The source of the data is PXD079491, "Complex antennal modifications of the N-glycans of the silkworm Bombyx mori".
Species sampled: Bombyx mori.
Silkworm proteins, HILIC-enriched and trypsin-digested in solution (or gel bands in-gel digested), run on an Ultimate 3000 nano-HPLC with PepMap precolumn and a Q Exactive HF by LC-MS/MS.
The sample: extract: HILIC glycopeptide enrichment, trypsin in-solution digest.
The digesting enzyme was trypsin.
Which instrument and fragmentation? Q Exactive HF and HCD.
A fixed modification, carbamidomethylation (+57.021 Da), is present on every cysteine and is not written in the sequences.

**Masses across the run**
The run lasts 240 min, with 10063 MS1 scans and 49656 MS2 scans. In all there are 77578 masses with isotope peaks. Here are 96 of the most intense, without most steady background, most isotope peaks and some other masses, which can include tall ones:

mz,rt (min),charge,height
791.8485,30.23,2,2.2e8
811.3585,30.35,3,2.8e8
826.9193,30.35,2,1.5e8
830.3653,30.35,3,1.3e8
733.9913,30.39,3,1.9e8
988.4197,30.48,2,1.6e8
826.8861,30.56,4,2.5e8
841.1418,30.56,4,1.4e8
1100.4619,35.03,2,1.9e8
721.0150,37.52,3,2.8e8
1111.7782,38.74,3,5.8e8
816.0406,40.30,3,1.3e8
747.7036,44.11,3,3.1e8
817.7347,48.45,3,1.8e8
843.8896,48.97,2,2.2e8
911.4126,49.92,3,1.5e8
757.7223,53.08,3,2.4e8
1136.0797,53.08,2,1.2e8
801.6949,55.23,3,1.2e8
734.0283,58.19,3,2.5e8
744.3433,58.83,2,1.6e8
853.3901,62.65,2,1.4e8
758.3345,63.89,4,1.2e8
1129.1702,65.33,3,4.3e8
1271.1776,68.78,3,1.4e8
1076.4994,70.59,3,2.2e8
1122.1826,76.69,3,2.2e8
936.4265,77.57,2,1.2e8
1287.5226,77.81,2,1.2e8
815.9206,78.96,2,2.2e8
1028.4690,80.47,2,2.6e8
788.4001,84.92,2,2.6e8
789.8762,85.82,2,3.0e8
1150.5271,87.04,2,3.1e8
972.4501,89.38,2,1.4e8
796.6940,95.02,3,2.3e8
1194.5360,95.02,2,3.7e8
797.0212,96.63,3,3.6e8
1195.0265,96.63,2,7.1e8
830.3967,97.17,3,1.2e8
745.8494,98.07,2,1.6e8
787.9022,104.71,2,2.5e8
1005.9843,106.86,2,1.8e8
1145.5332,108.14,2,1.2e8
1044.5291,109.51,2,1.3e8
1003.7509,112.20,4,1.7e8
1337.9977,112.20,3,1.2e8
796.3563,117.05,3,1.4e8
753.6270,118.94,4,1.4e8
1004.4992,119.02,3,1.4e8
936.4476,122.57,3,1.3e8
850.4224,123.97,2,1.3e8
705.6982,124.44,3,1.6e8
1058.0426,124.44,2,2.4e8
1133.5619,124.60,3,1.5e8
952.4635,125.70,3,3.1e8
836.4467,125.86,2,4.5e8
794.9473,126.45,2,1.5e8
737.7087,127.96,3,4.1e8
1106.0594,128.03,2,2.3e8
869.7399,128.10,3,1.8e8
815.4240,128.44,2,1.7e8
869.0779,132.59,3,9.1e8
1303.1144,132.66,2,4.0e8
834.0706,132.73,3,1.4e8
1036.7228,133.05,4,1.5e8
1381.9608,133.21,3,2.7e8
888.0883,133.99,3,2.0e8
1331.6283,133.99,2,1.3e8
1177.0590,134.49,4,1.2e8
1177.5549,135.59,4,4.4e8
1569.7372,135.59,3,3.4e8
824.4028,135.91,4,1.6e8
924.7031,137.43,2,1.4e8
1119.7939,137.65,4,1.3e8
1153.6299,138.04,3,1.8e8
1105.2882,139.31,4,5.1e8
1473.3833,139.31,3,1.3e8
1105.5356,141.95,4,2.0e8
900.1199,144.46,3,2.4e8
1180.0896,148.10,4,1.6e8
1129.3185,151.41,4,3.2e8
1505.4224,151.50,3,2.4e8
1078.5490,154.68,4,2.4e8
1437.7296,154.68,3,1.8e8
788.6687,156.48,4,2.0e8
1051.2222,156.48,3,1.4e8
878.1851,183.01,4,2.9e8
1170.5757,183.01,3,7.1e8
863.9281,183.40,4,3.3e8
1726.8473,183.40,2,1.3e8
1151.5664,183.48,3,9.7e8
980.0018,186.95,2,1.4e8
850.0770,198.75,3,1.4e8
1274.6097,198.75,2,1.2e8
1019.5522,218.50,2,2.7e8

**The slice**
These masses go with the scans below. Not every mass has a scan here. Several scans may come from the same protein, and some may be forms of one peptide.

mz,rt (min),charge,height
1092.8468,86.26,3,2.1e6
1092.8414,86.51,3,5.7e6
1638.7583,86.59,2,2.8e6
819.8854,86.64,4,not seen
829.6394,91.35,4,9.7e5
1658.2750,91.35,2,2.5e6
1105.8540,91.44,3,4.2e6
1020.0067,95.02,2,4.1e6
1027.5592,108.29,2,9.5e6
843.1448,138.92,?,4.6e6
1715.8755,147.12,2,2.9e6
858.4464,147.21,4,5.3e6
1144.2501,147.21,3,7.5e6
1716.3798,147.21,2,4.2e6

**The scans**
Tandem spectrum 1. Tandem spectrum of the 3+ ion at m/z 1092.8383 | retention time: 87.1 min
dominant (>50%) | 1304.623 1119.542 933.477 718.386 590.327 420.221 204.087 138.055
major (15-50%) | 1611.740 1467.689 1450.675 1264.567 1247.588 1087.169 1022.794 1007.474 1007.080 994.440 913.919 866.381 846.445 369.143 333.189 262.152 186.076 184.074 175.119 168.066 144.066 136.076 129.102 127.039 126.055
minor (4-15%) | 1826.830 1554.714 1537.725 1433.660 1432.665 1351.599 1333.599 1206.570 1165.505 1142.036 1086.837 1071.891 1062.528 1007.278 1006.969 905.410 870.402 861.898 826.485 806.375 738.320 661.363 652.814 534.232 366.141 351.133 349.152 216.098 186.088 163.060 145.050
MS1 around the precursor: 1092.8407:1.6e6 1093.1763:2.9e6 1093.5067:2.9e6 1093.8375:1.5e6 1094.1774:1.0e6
Marked peaks: y1 +R = 175.119 | y2 +S = 262.152 | y3 +A = 333.189 | y4 +S = 420.221 | y6 +GI = 590.327 | y7 +A = 661.363 | y8 +G = 718.386 | y9 +Q = 846.445 | y10 +S = 933.477 | y11 +E = 1062.528 | y12 +G = 1119.542 | y14 +GQ = 1304.623 | y14 2+ = 652.814 | y15 +Y = 1467.689 | y16 +S = 1554.714 | y17 +G = 1611.740 | y17 2+ = 806.375 | y18 2+ +Q = 870.402 | y19 +S = 1826.830 | y19 2+ = 913.919 | y21 2+ +SV = 1006.969 | y25 2+ = 1142.036 | b3 +YGQ = 349.152 | b5 +GQ = 534.232 | b7 +GF = 738.320 | b8 +Q = 866.381 | b9 +Q = 994.440 | b12 +GGG = 1165.505 | b13 +V = 1264.567 | b14 +S = 1351.599 | b15 +V = 1450.675 | y19-NH3 2+ = 905.410 | b14-H2O = 1333.599 | b15-H2O = 1432.665 | b15-NH3 = 1433.660 | parent-H2O 3+ = 1086.837 | parent-NH3 3+ = 1087.169 | internal GQ = 186.088 | internal SQ = 216.098 | Imm-Y = 136.076 | y21 2+ isotope = 1007.474
Assignment: YGQGQGFQQGGGVSVSQGSYGQGESQGAGISASR
Match probability: 0.99
Source protein: Peptidase S1 domain-containing protein (A0A8R2AL68)

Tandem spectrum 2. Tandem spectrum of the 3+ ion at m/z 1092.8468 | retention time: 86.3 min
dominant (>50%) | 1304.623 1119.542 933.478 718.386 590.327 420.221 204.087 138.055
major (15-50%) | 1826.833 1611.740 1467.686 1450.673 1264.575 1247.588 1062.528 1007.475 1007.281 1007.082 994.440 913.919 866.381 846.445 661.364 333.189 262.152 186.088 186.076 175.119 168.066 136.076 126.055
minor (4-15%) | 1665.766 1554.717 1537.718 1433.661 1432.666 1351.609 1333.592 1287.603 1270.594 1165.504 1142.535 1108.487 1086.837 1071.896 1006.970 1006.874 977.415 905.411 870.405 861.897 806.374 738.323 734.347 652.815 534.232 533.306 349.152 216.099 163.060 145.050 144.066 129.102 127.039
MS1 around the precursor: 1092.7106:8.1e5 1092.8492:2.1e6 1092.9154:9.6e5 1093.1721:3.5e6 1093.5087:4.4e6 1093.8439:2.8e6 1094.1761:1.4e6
Same precursor as scan 1. The peaks in common include scan 1's y15, y16, y17, y17 2+, y18 2+, y19, y19 2+ and y21 2+.
Marked peaks: y1 +R = 175.119 | y2 +S = 262.152 | y3 +A = 333.189 | y4 +S = 420.221 | y5 +I = 533.306 | y6 +G = 590.327 | y7 +A = 661.364 | y8 +G = 718.386 | y9 +Q = 846.445 | y10 +S = 933.478 | y11 +E = 1062.528 | y12 +G = 1119.542 | y14 +GQ = 1304.623 | y14 2+ = 652.815 | y15 +Y = 1467.686 | y15 2+ = 734.347 | y16 +S = 1554.717 | y17 +G = 1611.740 | y17 2+ = 806.374 | y18 2+ +Q = 870.405 | y19 +S = 1826.833 | y19 2+ = 913.919 | y21 2+ +SV = 1006.970 | b3 +YGQ = 349.152 | b5 +GQ = 534.232 | b7 +GF = 738.323 | b8 +Q = 866.381 | b9 +Q = 994.440 | b11 +GG = 1108.487 | b12 +G = 1165.504 | b13 +V = 1264.575 | b14 +S = 1351.609 | b15 +V = 1450.673 | b16 +S = 1537.718 | b17 +Q = 1665.766 | y14-NH3 = 1287.603 | y18-NH3 2+ = 861.897 | y19-NH3 2+ = 905.411 | b9-NH3 = 977.415 | b14-H2O = 1333.592 | b15-H2O = 1432.666 | b15-NH3 = 1433.661 | parent-H2O 3+ = 1086.837 | internal GQ = 186.088 | internal SQ = 216.099 | Imm-Y = 136.076
Assignment: YGQGQGFQQGGGVSVSQGSYGQGESQGAGISASR
Match probability: 0.99
Source protein: Peptidase S1 domain-containing protein (A0A8R2AL68)

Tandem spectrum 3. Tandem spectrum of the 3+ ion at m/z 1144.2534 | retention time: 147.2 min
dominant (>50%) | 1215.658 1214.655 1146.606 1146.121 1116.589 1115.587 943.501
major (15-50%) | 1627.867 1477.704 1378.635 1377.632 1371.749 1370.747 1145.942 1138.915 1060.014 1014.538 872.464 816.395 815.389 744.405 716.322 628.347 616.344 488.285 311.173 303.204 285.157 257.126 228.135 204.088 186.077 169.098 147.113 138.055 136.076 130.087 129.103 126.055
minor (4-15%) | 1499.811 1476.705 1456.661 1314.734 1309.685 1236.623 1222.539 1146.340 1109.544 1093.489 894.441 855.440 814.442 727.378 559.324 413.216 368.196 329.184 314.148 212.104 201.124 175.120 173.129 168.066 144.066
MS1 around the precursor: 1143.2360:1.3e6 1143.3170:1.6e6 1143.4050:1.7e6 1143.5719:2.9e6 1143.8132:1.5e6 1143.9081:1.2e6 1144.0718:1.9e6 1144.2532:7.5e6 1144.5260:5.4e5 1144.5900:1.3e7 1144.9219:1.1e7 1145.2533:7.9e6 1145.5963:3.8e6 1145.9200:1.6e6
Marked peaks: y1 +K = 147.113 | y3 +GV = 303.204 | y5 +GQ = 488.285 | y6 +A = 559.324 | y7 +G = 616.344 | y8 +Q = 744.405 | y9 +Q = 872.464 | y10 +A = 943.501 | y11 +A = 1014.538 | y12 +T = 1115.587 | y13 +V = 1214.655 | y15 +GV = 1370.747 | b2 +VT = 201.124 | b7 = 716.322 | b8 +V = 815.389 | b10 +YD = 1093.489 | b13 +QGV = 1377.632 | b14 +V = 1476.705 | y1-H2O = 129.103 | y1-NH3 = 130.087 | y8-NH3 = 727.378 | y9-NH3 = 855.440 | a2 = 173.129 | internal QGA = 257.126 | internal GQV = 285.157 | internal VQT-H2O = 311.173 | internal QGQ = 314.148 | internal VQT = 329.184 | internal QGQV = 413.216 | Imm-Y = 136.076 | b8 isotope = 816.395 | y12 isotope = 1116.589 | y13 isotope = 1215.658 | y15 isotope = 1371.749 | b13 isotope = 1378.635 | b14 isotope = 1477.704
Assignment: VTSDQGQVYDQGVVQTVQQGVVTAAQQGAGQGVK
Match probability: 0.99
Source protein: Peptidase S1 domain-containing protein (A0A8R2AL68)

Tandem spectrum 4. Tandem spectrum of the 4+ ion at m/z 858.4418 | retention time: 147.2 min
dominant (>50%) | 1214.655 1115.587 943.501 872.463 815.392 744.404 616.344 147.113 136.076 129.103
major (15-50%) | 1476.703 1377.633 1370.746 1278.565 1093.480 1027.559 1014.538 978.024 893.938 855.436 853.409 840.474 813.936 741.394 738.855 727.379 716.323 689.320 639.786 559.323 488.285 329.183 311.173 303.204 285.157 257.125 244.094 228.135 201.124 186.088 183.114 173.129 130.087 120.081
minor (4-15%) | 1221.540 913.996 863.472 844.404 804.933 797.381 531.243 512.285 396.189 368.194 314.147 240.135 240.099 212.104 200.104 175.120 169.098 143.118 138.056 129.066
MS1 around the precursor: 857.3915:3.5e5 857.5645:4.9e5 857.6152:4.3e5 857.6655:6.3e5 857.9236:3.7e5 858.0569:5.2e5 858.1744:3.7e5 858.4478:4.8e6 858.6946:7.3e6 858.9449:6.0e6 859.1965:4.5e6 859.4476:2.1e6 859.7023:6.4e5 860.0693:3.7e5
Same neutral mass as scan 3, at another charge and at about the same time. Shared peaks include that scan's y7, y8, y9, y10, y11, y12, y13 and y15.
Marked peaks: y1 +K = 147.113 | y3 +GV = 303.204 | y5 +GQ = 488.285 | y6 +A = 559.323 | y7 +G = 616.344 | y8 +Q = 744.404 | y9 +Q = 872.463 | y10 +A = 943.501 | y11 +A = 1014.538 | y12 +T = 1115.587 | y13 +V = 1214.655 | y15 +GV = 1370.746 | y17 2+ +QQ = 813.936 | y18 2+ +V = 863.472 | y19 2+ +T = 913.996 | y20 2+ +Q = 978.024 | y21 2+ +V = 1027.559 | b2 +VT = 201.124 | b5 +SDQ = 531.243 | b7 +GQ = 716.323 | b8 +V = 815.392 | b10 +YD = 1093.480 | b11 +Q = 1221.540 | b12 +G = 1278.565 | b13 +V = 1377.633 | b14 +V = 1476.703 | y1-H2O = 129.103 | y1-NH3 = 130.087 | y8-NH3 = 727.379 | y9-NH3 = 855.436 | y16-NH3 2+ = 741.394 | y17-H2O 2+ = 804.933 | b2-H2O = 183.114 | b8-H2O = 797.381 | a2 = 173.129 | internal GA = 129.066 | internal QG = 186.088 | internal AQ = 200.104 | internal QV = 228.135 | internal DQ = 244.094 | internal QQ = 257.125 | internal GQV = 285.157 | internal VQT-H2O = 311.173 | internal QGQ = 314.147 | internal VQT = 329.183 | Imm-Y = 136.076
Assignment: VTSDQGQVYDQGVVQTVQQGVVTAAQQGAGQGVK
Match probability: 0.99
Source protein: Peptidase S1 domain-containing protein (A0A8R2AL68)

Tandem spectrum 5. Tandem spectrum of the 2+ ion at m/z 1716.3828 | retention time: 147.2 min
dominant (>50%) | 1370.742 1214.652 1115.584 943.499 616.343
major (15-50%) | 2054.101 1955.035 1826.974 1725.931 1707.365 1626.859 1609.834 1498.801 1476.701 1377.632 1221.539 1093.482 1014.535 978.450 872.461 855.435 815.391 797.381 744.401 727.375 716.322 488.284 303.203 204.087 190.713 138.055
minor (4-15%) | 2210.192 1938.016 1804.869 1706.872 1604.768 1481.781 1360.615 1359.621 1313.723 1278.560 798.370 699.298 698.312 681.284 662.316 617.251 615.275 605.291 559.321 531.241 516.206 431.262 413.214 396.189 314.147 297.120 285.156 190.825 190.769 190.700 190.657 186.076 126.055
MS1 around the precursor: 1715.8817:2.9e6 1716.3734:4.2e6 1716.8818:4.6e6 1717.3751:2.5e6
Marked peaks: y3 +GVK = 303.203 | y4 +Q = 431.262 | y5 +G = 488.284 | y6 +A = 559.321 | y7 +G = 616.343 | y8 +Q = 744.401 | y9 +Q = 872.461 | y10 +A = 943.499 | y11 +A = 1014.535 | y12 +T = 1115.584 | y13 +V = 1214.652 | y14 +V = 1313.723 | y15 +G = 1370.742 | y16 +Q = 1498.801 | y17 +Q = 1626.859 | y18 +V = 1725.931 | y19 +T = 1826.974 | y20 +Q = 1955.035 | y21 +V = 2054.101 | y23 +GV = 2210.192 | b5 = 531.241 | b7 +GQ = 716.322 | b8 +V = 815.391 | b9 +Y = 978.450 | b10 +D = 1093.482 | b11 +Q = 1221.539 | b12 +G = 1278.560 | b13 +V = 1377.632 | b14 +V = 1476.701 | b15 +Q = 1604.768 | b17 +TV = 1804.869 | y8-NH3 = 727.375 | y9-NH3 = 855.435 | y16-NH3 = 1481.781 | y17-NH3 = 1609.834 | y20-NH3 = 1938.016 | b7-H2O = 698.312 | b7-NH3 = 699.298 | b8-H2O = 797.381 | b8-NH3 = 798.370 | b13-H2O = 1359.621 | b13-NH3 = 1360.615 | parent-H2O 2+ = 1706.872 | parent-NH3 2+ = 1707.365 | internal GQV = 285.156 | internal QGQ = 314.147 | internal QGQV = 413.214
Assignment: VTSDQGQVYDQGVVQTVQQGVVTAAQQGAGQGVK selected as M+1
Match probability: 0.99
Source protein: Peptidase S1 domain-containing protein (A0A8R2AL68)

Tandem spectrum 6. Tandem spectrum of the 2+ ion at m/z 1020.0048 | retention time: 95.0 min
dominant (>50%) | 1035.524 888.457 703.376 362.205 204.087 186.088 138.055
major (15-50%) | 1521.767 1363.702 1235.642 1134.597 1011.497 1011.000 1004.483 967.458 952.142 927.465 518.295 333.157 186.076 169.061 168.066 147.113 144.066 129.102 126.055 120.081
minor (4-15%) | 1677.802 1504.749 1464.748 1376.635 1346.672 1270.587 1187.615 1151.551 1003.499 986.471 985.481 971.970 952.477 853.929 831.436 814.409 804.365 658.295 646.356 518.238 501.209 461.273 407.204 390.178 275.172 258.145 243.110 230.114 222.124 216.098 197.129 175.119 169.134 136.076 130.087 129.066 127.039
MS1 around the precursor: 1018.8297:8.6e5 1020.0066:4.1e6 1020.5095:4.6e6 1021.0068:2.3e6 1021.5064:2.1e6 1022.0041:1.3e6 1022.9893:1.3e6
Marked peaks: y1 +K = 147.113 | y2 +Q = 275.172 | y3 +S = 362.205 | y4 +V = 461.273 | y5 +G = 518.295 | y6 +Q = 646.356 | y7 +G = 703.376 | y8 +Q = 831.436 | y9 +G = 888.457 | y10 +F = 1035.524 | y11 +V = 1134.597 | y12 +T = 1235.642 | y13 +Q = 1363.702 | y14 +T = 1464.748 | y15 +G = 1521.767 | y17 2+ +GQ = 853.929 | y18 2+ +F = 927.465 | b2 +GQ = 186.088 | b3 +F = 333.157 | b4 +G = 390.178 | b5 +Q = 518.238 | b8 +GTQ = 804.365 | b10 +TV = 1004.483 | b11 +F = 1151.551 | b17 = 1677.802 | y1-H2O = 129.102 | y1-NH3 = 130.087 | y2-NH3 = 258.145 | y8-NH3 = 814.409 | y13-NH3 = 1346.672 | y15-NH3 = 1504.749 | b2-NH3 = 169.061 | b5-NH3 = 501.209 | b7-H2O = 658.295 | b10-H2O = 986.471 | b14-NH3 = 1376.635 | parent-H2O 2+ = 1011.000 | parent-NH3 2+ = 1011.497 | internal SQ = 216.098 | internal TQ = 230.114 | internal GQG = 243.110 | Imm-F = 120.081
Assignment: GQFGQGTQTVFGQGQGVSQK
Match probability: 0.99
Source protein: Peptidase S1 domain-containing protein (A0A8R2AL68)

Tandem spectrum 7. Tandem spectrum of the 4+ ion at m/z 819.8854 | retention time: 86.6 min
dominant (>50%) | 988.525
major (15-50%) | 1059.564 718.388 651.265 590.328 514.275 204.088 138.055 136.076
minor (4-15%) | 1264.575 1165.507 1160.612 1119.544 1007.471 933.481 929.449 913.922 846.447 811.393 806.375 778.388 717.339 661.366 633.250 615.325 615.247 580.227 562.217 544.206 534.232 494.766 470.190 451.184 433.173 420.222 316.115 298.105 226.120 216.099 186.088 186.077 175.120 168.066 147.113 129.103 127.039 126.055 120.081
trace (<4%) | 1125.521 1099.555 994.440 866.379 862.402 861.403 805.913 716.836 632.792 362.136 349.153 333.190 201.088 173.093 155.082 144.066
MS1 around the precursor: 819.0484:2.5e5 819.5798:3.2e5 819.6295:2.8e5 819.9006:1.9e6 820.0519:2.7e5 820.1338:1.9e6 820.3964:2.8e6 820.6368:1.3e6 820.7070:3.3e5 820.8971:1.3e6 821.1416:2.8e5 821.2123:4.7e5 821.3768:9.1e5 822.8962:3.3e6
The same neutral mass as scan 2, at another charge and at about the same time. Recurring here: scan 2's y6, y7, y8, y9, y10, y12, y17 2+ and y19 2+.
Marked peaks: y1 +R = 175.120 | y3 +AS = 333.190 | y4 +S = 420.222 | y6 +GI = 590.328 | y7 +A = 661.366 | y8 +G = 718.388 | y9 +Q = 846.447 | y10 +S = 933.481 | y12 +GE = 1119.544 | y17 2+ = 806.375 | y19 2+ +SQ = 913.922 | b3 +YGQ = 349.153 | b5 +GQ = 534.232 | b8 +GFQ = 866.379 | b9 +Q = 994.440 | b12 +GGG = 1165.507 | b13 +V = 1264.575 | y18-H2O 2+ = 861.403 | internal GAG = 186.088 | Imm-F = 120.081 | Imm-Y = 136.076
Assignment: YGQGQGFQQGGGVSVSQGSYGQGESQGAGISASR
Match probability: 0.99
Source protein: Peptidase S1 domain-containing protein (A0A8R2AL68)

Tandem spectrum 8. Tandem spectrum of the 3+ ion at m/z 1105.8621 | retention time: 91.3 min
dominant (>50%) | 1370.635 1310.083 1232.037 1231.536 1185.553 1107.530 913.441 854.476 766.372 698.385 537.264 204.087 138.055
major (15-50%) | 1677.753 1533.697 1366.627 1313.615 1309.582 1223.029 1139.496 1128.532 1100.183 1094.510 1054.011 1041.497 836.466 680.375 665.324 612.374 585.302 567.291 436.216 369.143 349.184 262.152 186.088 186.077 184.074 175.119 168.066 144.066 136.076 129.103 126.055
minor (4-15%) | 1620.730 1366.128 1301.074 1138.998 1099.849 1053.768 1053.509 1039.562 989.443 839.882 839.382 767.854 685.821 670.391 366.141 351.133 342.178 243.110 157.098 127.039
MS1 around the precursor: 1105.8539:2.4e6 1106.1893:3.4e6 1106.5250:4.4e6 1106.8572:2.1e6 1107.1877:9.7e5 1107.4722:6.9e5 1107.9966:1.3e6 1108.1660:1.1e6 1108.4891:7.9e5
Marked peaks: y1 +R = 175.119 | y2 +S = 262.152 | y3 +S = 349.184 | y4 +S = 436.216 | y5 +T = 537.264 | y6 +Q = 665.324 | y7 +T = 766.372 | y8 +F = 913.441 | y9 +Q = 1041.497 | y10 +S = 1128.532 | y11 +G = 1185.553 | y12 +Q = 1313.615 | y13 +G = 1370.635 | y13 2+ = 685.821 | y14 +Y = 1533.697 | y15 +S = 1620.730 | y16 +G = 1677.753 | y16 2+ = 839.382 | y22 2+ = 1138.998 | y24 2+ +GQ = 1231.536 | y26 2+ +GV = 1309.582 | y27 2+ +I = 1366.128 | b2 +GV = 157.098 | b4 +GQ = 342.178 | b7 +GSV = 585.302 | b8 +I = 698.385 | b10 +GV = 854.476 | b12 +GQ = 1039.562 | y24-NH3 2+ = 1223.029 | y26-NH3 2+ = 1301.074 | b7-H2O = 567.291 | b8-H2O = 680.375 | b10-H2O = 836.466 | a2 = 129.103 | a8 = 670.391 | parent-H2O 3+ = 1099.849 | parent-NH3 3+ = 1100.183 | internal GQ = 186.088 | internal NQ = 243.110 | Imm-Y = 136.076 | y16 2+ isotope = 839.882 | y22 2+ isotope = 1139.496 | y24 2+ isotope = 1232.037 | y26 2+ isotope = 1310.083 | y27 2+ isotope = 1366.627
Assignment: GVGQGSVIGVGQN[+0.9840]GQGNQGSYGQGSQFTQTSSSR
Match probability: 0.55
Could also be: GVGQGSVIGVGQNGQGN[+0.9840]QGSYGQGSQFTQTSSSR (prob. 0.25); GVGQGSVIGVGQNGQGNQ[+0.9840]GSYGQGSQFTQTSSSR (prob. 0.10); GVGQGSVIGVGQNGQ[+0.9840]GNQGSYGQGSQFTQTSSSR (prob. 0.05)
Source protein: Peptidase S1 domain-containing protein (A0A8R2AL68)

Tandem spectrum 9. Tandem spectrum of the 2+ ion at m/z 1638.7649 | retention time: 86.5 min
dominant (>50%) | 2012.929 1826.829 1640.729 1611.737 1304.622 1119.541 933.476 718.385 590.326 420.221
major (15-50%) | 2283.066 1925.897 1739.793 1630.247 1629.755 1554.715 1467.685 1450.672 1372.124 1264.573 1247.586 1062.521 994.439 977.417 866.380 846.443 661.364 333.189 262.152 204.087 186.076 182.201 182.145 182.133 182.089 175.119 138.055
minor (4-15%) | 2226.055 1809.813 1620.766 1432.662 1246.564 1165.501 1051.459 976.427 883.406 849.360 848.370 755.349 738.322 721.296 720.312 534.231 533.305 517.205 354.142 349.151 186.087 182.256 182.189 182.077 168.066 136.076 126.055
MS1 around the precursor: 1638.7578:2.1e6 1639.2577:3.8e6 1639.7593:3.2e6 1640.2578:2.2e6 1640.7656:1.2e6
Same neutral mass as scan 7, at another charge and at about the same time. Shared peaks include scan 7's y3, y4, y6, y7, y8, y9, y10 and y12.
Marked peaks: y1 +R = 175.119 | y2 +S = 262.152 | y3 +A = 333.189 | y4 +S = 420.221 | y5 +I = 533.305 | y6 +G = 590.326 | y7 +A = 661.364 | y8 +G = 718.385 | y9 +Q = 846.443 | y10 +S = 933.476 | y11 +E = 1062.521 | y12 +G = 1119.541 | y14 +GQ = 1304.622 | y15 +Y = 1467.685 | y16 +S = 1554.715 | y17 +G = 1611.737 | y18 +Q = 1739.793 | y19 +S = 1826.829 | y20 +V = 1925.897 | y21 +S = 2012.929 | y24 +GGV = 2226.055 | y25 +G = 2283.066 | b3 +YGQ = 349.151 | b5 +GQ = 534.231 | b7 +GF = 738.322 | b8 +Q = 866.380 | b9 +Q = 994.439 | b10 +G = 1051.459 | b12 +GG = 1165.501 | b13 +V = 1264.573 | b15 +SV = 1450.672 | b19 = 1809.813 | b5-NH3 = 517.205 | b7-H2O = 720.312 | b7-NH3 = 721.296 | b8-H2O = 848.370 | b8-NH3 = 849.360 | b9-H2O = 976.427 | b9-NH3 = 977.417 | b13-H2O = 1246.564 | b15-H2O = 1432.662 | parent-H2O 2+ = 1629.755 | parent-NH3 2+ = 1630.247 | internal GQ = 186.087 | Imm-Y = 136.076
Assignment: YGQGQGFQQGGGVSVSQGSYGQGESQGAGISASR
Match probability: 0.98
Source protein: Peptidase S1 domain-containing protein (A0A8R2AL68)

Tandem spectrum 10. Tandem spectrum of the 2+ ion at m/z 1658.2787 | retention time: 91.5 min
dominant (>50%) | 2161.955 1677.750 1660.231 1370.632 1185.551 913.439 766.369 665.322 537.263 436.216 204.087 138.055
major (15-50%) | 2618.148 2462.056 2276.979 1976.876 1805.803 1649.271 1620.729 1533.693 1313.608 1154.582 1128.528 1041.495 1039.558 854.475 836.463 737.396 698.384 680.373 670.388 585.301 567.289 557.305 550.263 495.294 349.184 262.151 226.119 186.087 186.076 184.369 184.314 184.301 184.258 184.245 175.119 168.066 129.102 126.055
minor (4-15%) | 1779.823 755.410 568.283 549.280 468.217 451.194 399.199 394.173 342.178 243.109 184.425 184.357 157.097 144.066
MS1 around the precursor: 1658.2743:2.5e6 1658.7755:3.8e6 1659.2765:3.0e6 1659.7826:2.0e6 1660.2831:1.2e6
Marked peaks: y1 +R = 175.119 | y2 +S = 262.151 | y3 +S = 349.184 | y4 +S = 436.216 | y5 +T = 537.263 | y6 +Q = 665.322 | y7 +T = 766.369 | y8 +F = 913.439 | y9 +Q = 1041.495 | y10 +S = 1128.528 | y11 +G = 1185.551 | y12 +Q = 1313.608 | y13 +G = 1370.632 | y14 +Y = 1533.693 | y15 +S = 1620.729 | y16 +G = 1677.750 | y17 +Q = 1805.803 | y19 +GN = 1976.876 | y21 +GQ = 2161.955 | y22 +N[+0.9840] = 2276.979 | y24 +GQ = 2462.056 | y26 +GV = 2618.148 | b2 +GV = 157.097 | b4 +GQ = 342.178 | b5 +G = 399.199 | b7 +SV = 585.301 | b8 +I = 698.384 | b9 +G = 755.410 | b10 +V = 854.475 | b12 +GQ = 1039.558 | b13 +N[+0.9840] = 1154.582 | b6-H2O = 468.217 | b7-H2O = 567.289 | b8-H2O = 680.373 | b9-H2O = 737.396 | b10-H2O = 836.463 | a2 = 129.102 | a7 = 557.305 | a8 = 670.388 | parent-H2O 2+ = 1649.271 | internal GQ = 186.087 | internal NQ = 243.109
Assignment: GVGQGSVIGVGQN[+0.9840]GQGNQGSYGQGSQFTQTSSSR
Match probability: 0.99
Source protein: Peptidase S1 domain-containing protein (A0A8R2AL68)

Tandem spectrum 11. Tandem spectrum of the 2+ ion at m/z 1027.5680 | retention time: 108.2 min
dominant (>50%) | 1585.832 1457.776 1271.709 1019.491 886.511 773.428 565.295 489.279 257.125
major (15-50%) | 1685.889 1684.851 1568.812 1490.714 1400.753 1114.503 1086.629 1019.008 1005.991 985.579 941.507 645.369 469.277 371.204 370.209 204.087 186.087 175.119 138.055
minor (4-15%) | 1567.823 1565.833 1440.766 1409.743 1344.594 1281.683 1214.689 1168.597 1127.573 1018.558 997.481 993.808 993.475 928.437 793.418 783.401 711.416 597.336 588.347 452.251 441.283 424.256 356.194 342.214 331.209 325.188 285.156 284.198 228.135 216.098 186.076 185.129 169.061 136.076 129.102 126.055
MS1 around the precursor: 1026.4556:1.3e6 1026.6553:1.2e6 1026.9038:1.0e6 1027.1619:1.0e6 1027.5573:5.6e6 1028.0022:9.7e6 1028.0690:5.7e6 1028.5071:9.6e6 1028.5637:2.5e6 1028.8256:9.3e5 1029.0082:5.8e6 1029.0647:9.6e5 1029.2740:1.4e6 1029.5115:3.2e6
Marked peaks: y1 +R = 175.119 | y3 +GV = 331.209 | y5 +GT = 489.279 | y6 +V = 588.347 | y7 +G = 645.369 | y8 +Q = 773.428 | y9 +I = 886.511 | y10 +V = 985.579 | y11 +T = 1086.629 | y12 +Q = 1214.689 | y13 +G = 1271.709 | y14 +E = 1400.753 | y15 +G = 1457.776 | y16 +Q = 1585.832 | y16 2+ = 793.418 | b2 +GQ = 186.087 | b3 +A = 257.125 | b4 +L = 370.209 | b5 +V = 469.277 | b6 +Q = 597.336 | b8 +GE = 783.401 | b12 = 1168.597 | b13 +I = 1281.683 | b14 +Q = 1409.743 | b16 +GV = 1565.833 | y16-H2O = 1567.823 | y16-NH3 = 1568.812 | b2-NH3 = 169.061 | b5-NH3 = 452.251 | a4 = 342.214 | a5 = 441.283 | parent-H2O 2+ = 1018.558 | internal AL = 185.129 | internal GTG = 216.098 | internal VQ = 228.135 | internal ALV = 284.198 | internal VQG = 285.156
Assignment: GQALVQGEGQTVIQGVGTGVR
Match probability: 0.99
Source protein: Peptidase S1 domain-containing protein (A0A8R2AL68)
Probably mixed in: RVDNIITEGEFTDTTTSR (2+, m/z 1028.00): b3 = 371.204 | y5 = 565.295 | b6 = 711.416 | y8 = 928.437 | b8 = 941.507 | y10 = 1114.503 | b10 = 1127.573 | y12 = 1344.594 | b13 = 1490.714

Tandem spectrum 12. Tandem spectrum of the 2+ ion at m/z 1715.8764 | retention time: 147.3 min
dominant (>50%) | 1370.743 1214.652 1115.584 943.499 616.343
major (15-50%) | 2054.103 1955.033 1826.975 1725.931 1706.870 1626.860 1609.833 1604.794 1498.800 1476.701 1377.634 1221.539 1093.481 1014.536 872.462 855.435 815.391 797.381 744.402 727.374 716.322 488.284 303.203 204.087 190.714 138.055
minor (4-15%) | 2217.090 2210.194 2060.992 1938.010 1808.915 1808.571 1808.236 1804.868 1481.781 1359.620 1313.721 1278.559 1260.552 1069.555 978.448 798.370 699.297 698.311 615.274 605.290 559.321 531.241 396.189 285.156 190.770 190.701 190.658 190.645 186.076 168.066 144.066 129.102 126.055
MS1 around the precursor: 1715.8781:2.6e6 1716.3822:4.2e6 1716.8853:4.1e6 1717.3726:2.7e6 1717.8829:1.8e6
Same neutral mass as scan 3, at another charge and at about the same time. Shared peaks include scan 3's y7, y8, y9, y10, y11, y12, y13 and y15.
Marked peaks: y3 +GVK = 303.203 | y5 +GQ = 488.284 | y6 +A = 559.321 | y7 +G = 616.343 | y8 +Q = 744.402 | y9 +Q = 872.462 | y10 +A = 943.499 | y11 +A = 1014.536 | y12 +T = 1115.584 | y13 +V = 1214.652 | y14 +V = 1313.721 | y15 +G = 1370.743 | y16 +Q = 1498.800 | y17 +Q = 1626.860 | y18 +V = 1725.931 | y19 +T = 1826.975 | y20 +Q = 1955.033 | y21 +V = 2054.103 | y23 +GV = 2210.194 | b5 = 531.241 | b7 +GQ = 716.322 | b8 +V = 815.391 | b9 +Y = 978.448 | b10 +D = 1093.481 | b11 +Q = 1221.539 | b12 +G = 1278.559 | b13 +V = 1377.634 | b14 +V = 1476.701 | b17 +QTV = 1804.868 | b19 +QQ = 2060.992 | b21 +GV = 2217.090 | y1-H2O = 129.102 | y8-NH3 = 727.374 | y9-NH3 = 855.435 | y16-NH3 = 1481.781 | y17-NH3 = 1609.833 | y20-NH3 = 1938.010 | b7-H2O = 698.311 | b7-NH3 = 699.297 | b8-H2O = 797.381 | b8-NH3 = 798.370 | b12-H2O = 1260.552 | b13-H2O = 1359.620 | parent-H2O 2+ = 1706.870 | internal GQV = 285.156
Assignment: VTSDQGQVYDQGVVQTVQQGVVTAAQQGAGQGVK
Match probability: 0.99
Source protein: Peptidase S1 domain-containing protein (A0A8R2AL68)

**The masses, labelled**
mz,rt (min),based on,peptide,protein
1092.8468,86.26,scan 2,YGQGQGFQQGGGVSVSQGSYGQGESQGAGISASR,Peptidase S1 domain-containing protein (A0A8R2AL68)
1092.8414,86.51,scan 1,YGQGQGFQQGGGVSVSQGSYGQGESQGAGISASR,Peptidase S1 domain-containing protein (A0A8R2AL68)
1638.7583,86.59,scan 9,YGQGQGFQQGGGVSVSQGSYGQGESQGAGISASR,Peptidase S1 domain-containing protein (A0A8R2AL68)
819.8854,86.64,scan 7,YGQGQGFQQGGGVSVSQGSYGQGESQGAGISASR,Peptidase S1 domain-containing protein (A0A8R2AL68)
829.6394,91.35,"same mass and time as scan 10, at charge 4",GVGQGSVIGVGQN[+0.9840]GQGNQGSYGQGSQFTQTSSSR,Peptidase S1 domain-containing protein (A0A8R2AL68)
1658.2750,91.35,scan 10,GVGQGSVIGVGQN[+0.9840]GQGNQGSYGQGSQFTQTSSSR,Peptidase S1 domain-containing protein (A0A8R2AL68)
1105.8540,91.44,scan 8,GVGQGSVIGVGQN[+0.9840]GQGNQGSYGQGSQFTQTSSSR (site uncertain),Peptidase S1 domain-containing protein (A0A8R2AL68)
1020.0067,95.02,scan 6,GQFGQGTQTVFGQGQGVSQK,Peptidase S1 domain-containing protein (A0A8R2AL68)
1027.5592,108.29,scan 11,GQALVQGEGQTVIQGVGTGVR,Peptidase S1 domain-containing protein (A0A8R2AL68)
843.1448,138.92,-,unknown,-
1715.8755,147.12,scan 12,VTSDQGQVYDQGVVQTVQQGVVTAAQQGAGQGVK,Peptidase S1 domain-containing protein (A0A8R2AL68)
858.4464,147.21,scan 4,VTSDQGQVYDQGVVQTVQQGVVTAAQQGAGQGVK,Peptidase S1 domain-containing protein (A0A8R2AL68)
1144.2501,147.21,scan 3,VTSDQGQVYDQGVVQTVQQGVVTAAQQGAGQGVK,Peptidase S1 domain-containing protein (A0A8R2AL68)
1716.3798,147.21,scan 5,VTSDQGQVYDQGVVQTVQQGVVTAAQQGAGQGVK selected as M+1,Peptidase S1 domain-containing protein (A0A8R2AL68)

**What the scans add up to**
- Scans 1, 2, 3, 4, 5, 6, 7, 8, 9, 10, 11 and 12: 5 peptides of Peptidase S1 domain-containing protein (A0A8R2AL68). These scans cover residues 796-829, 945-964, 988-1055 and 1233-1253 of its 1818 residues.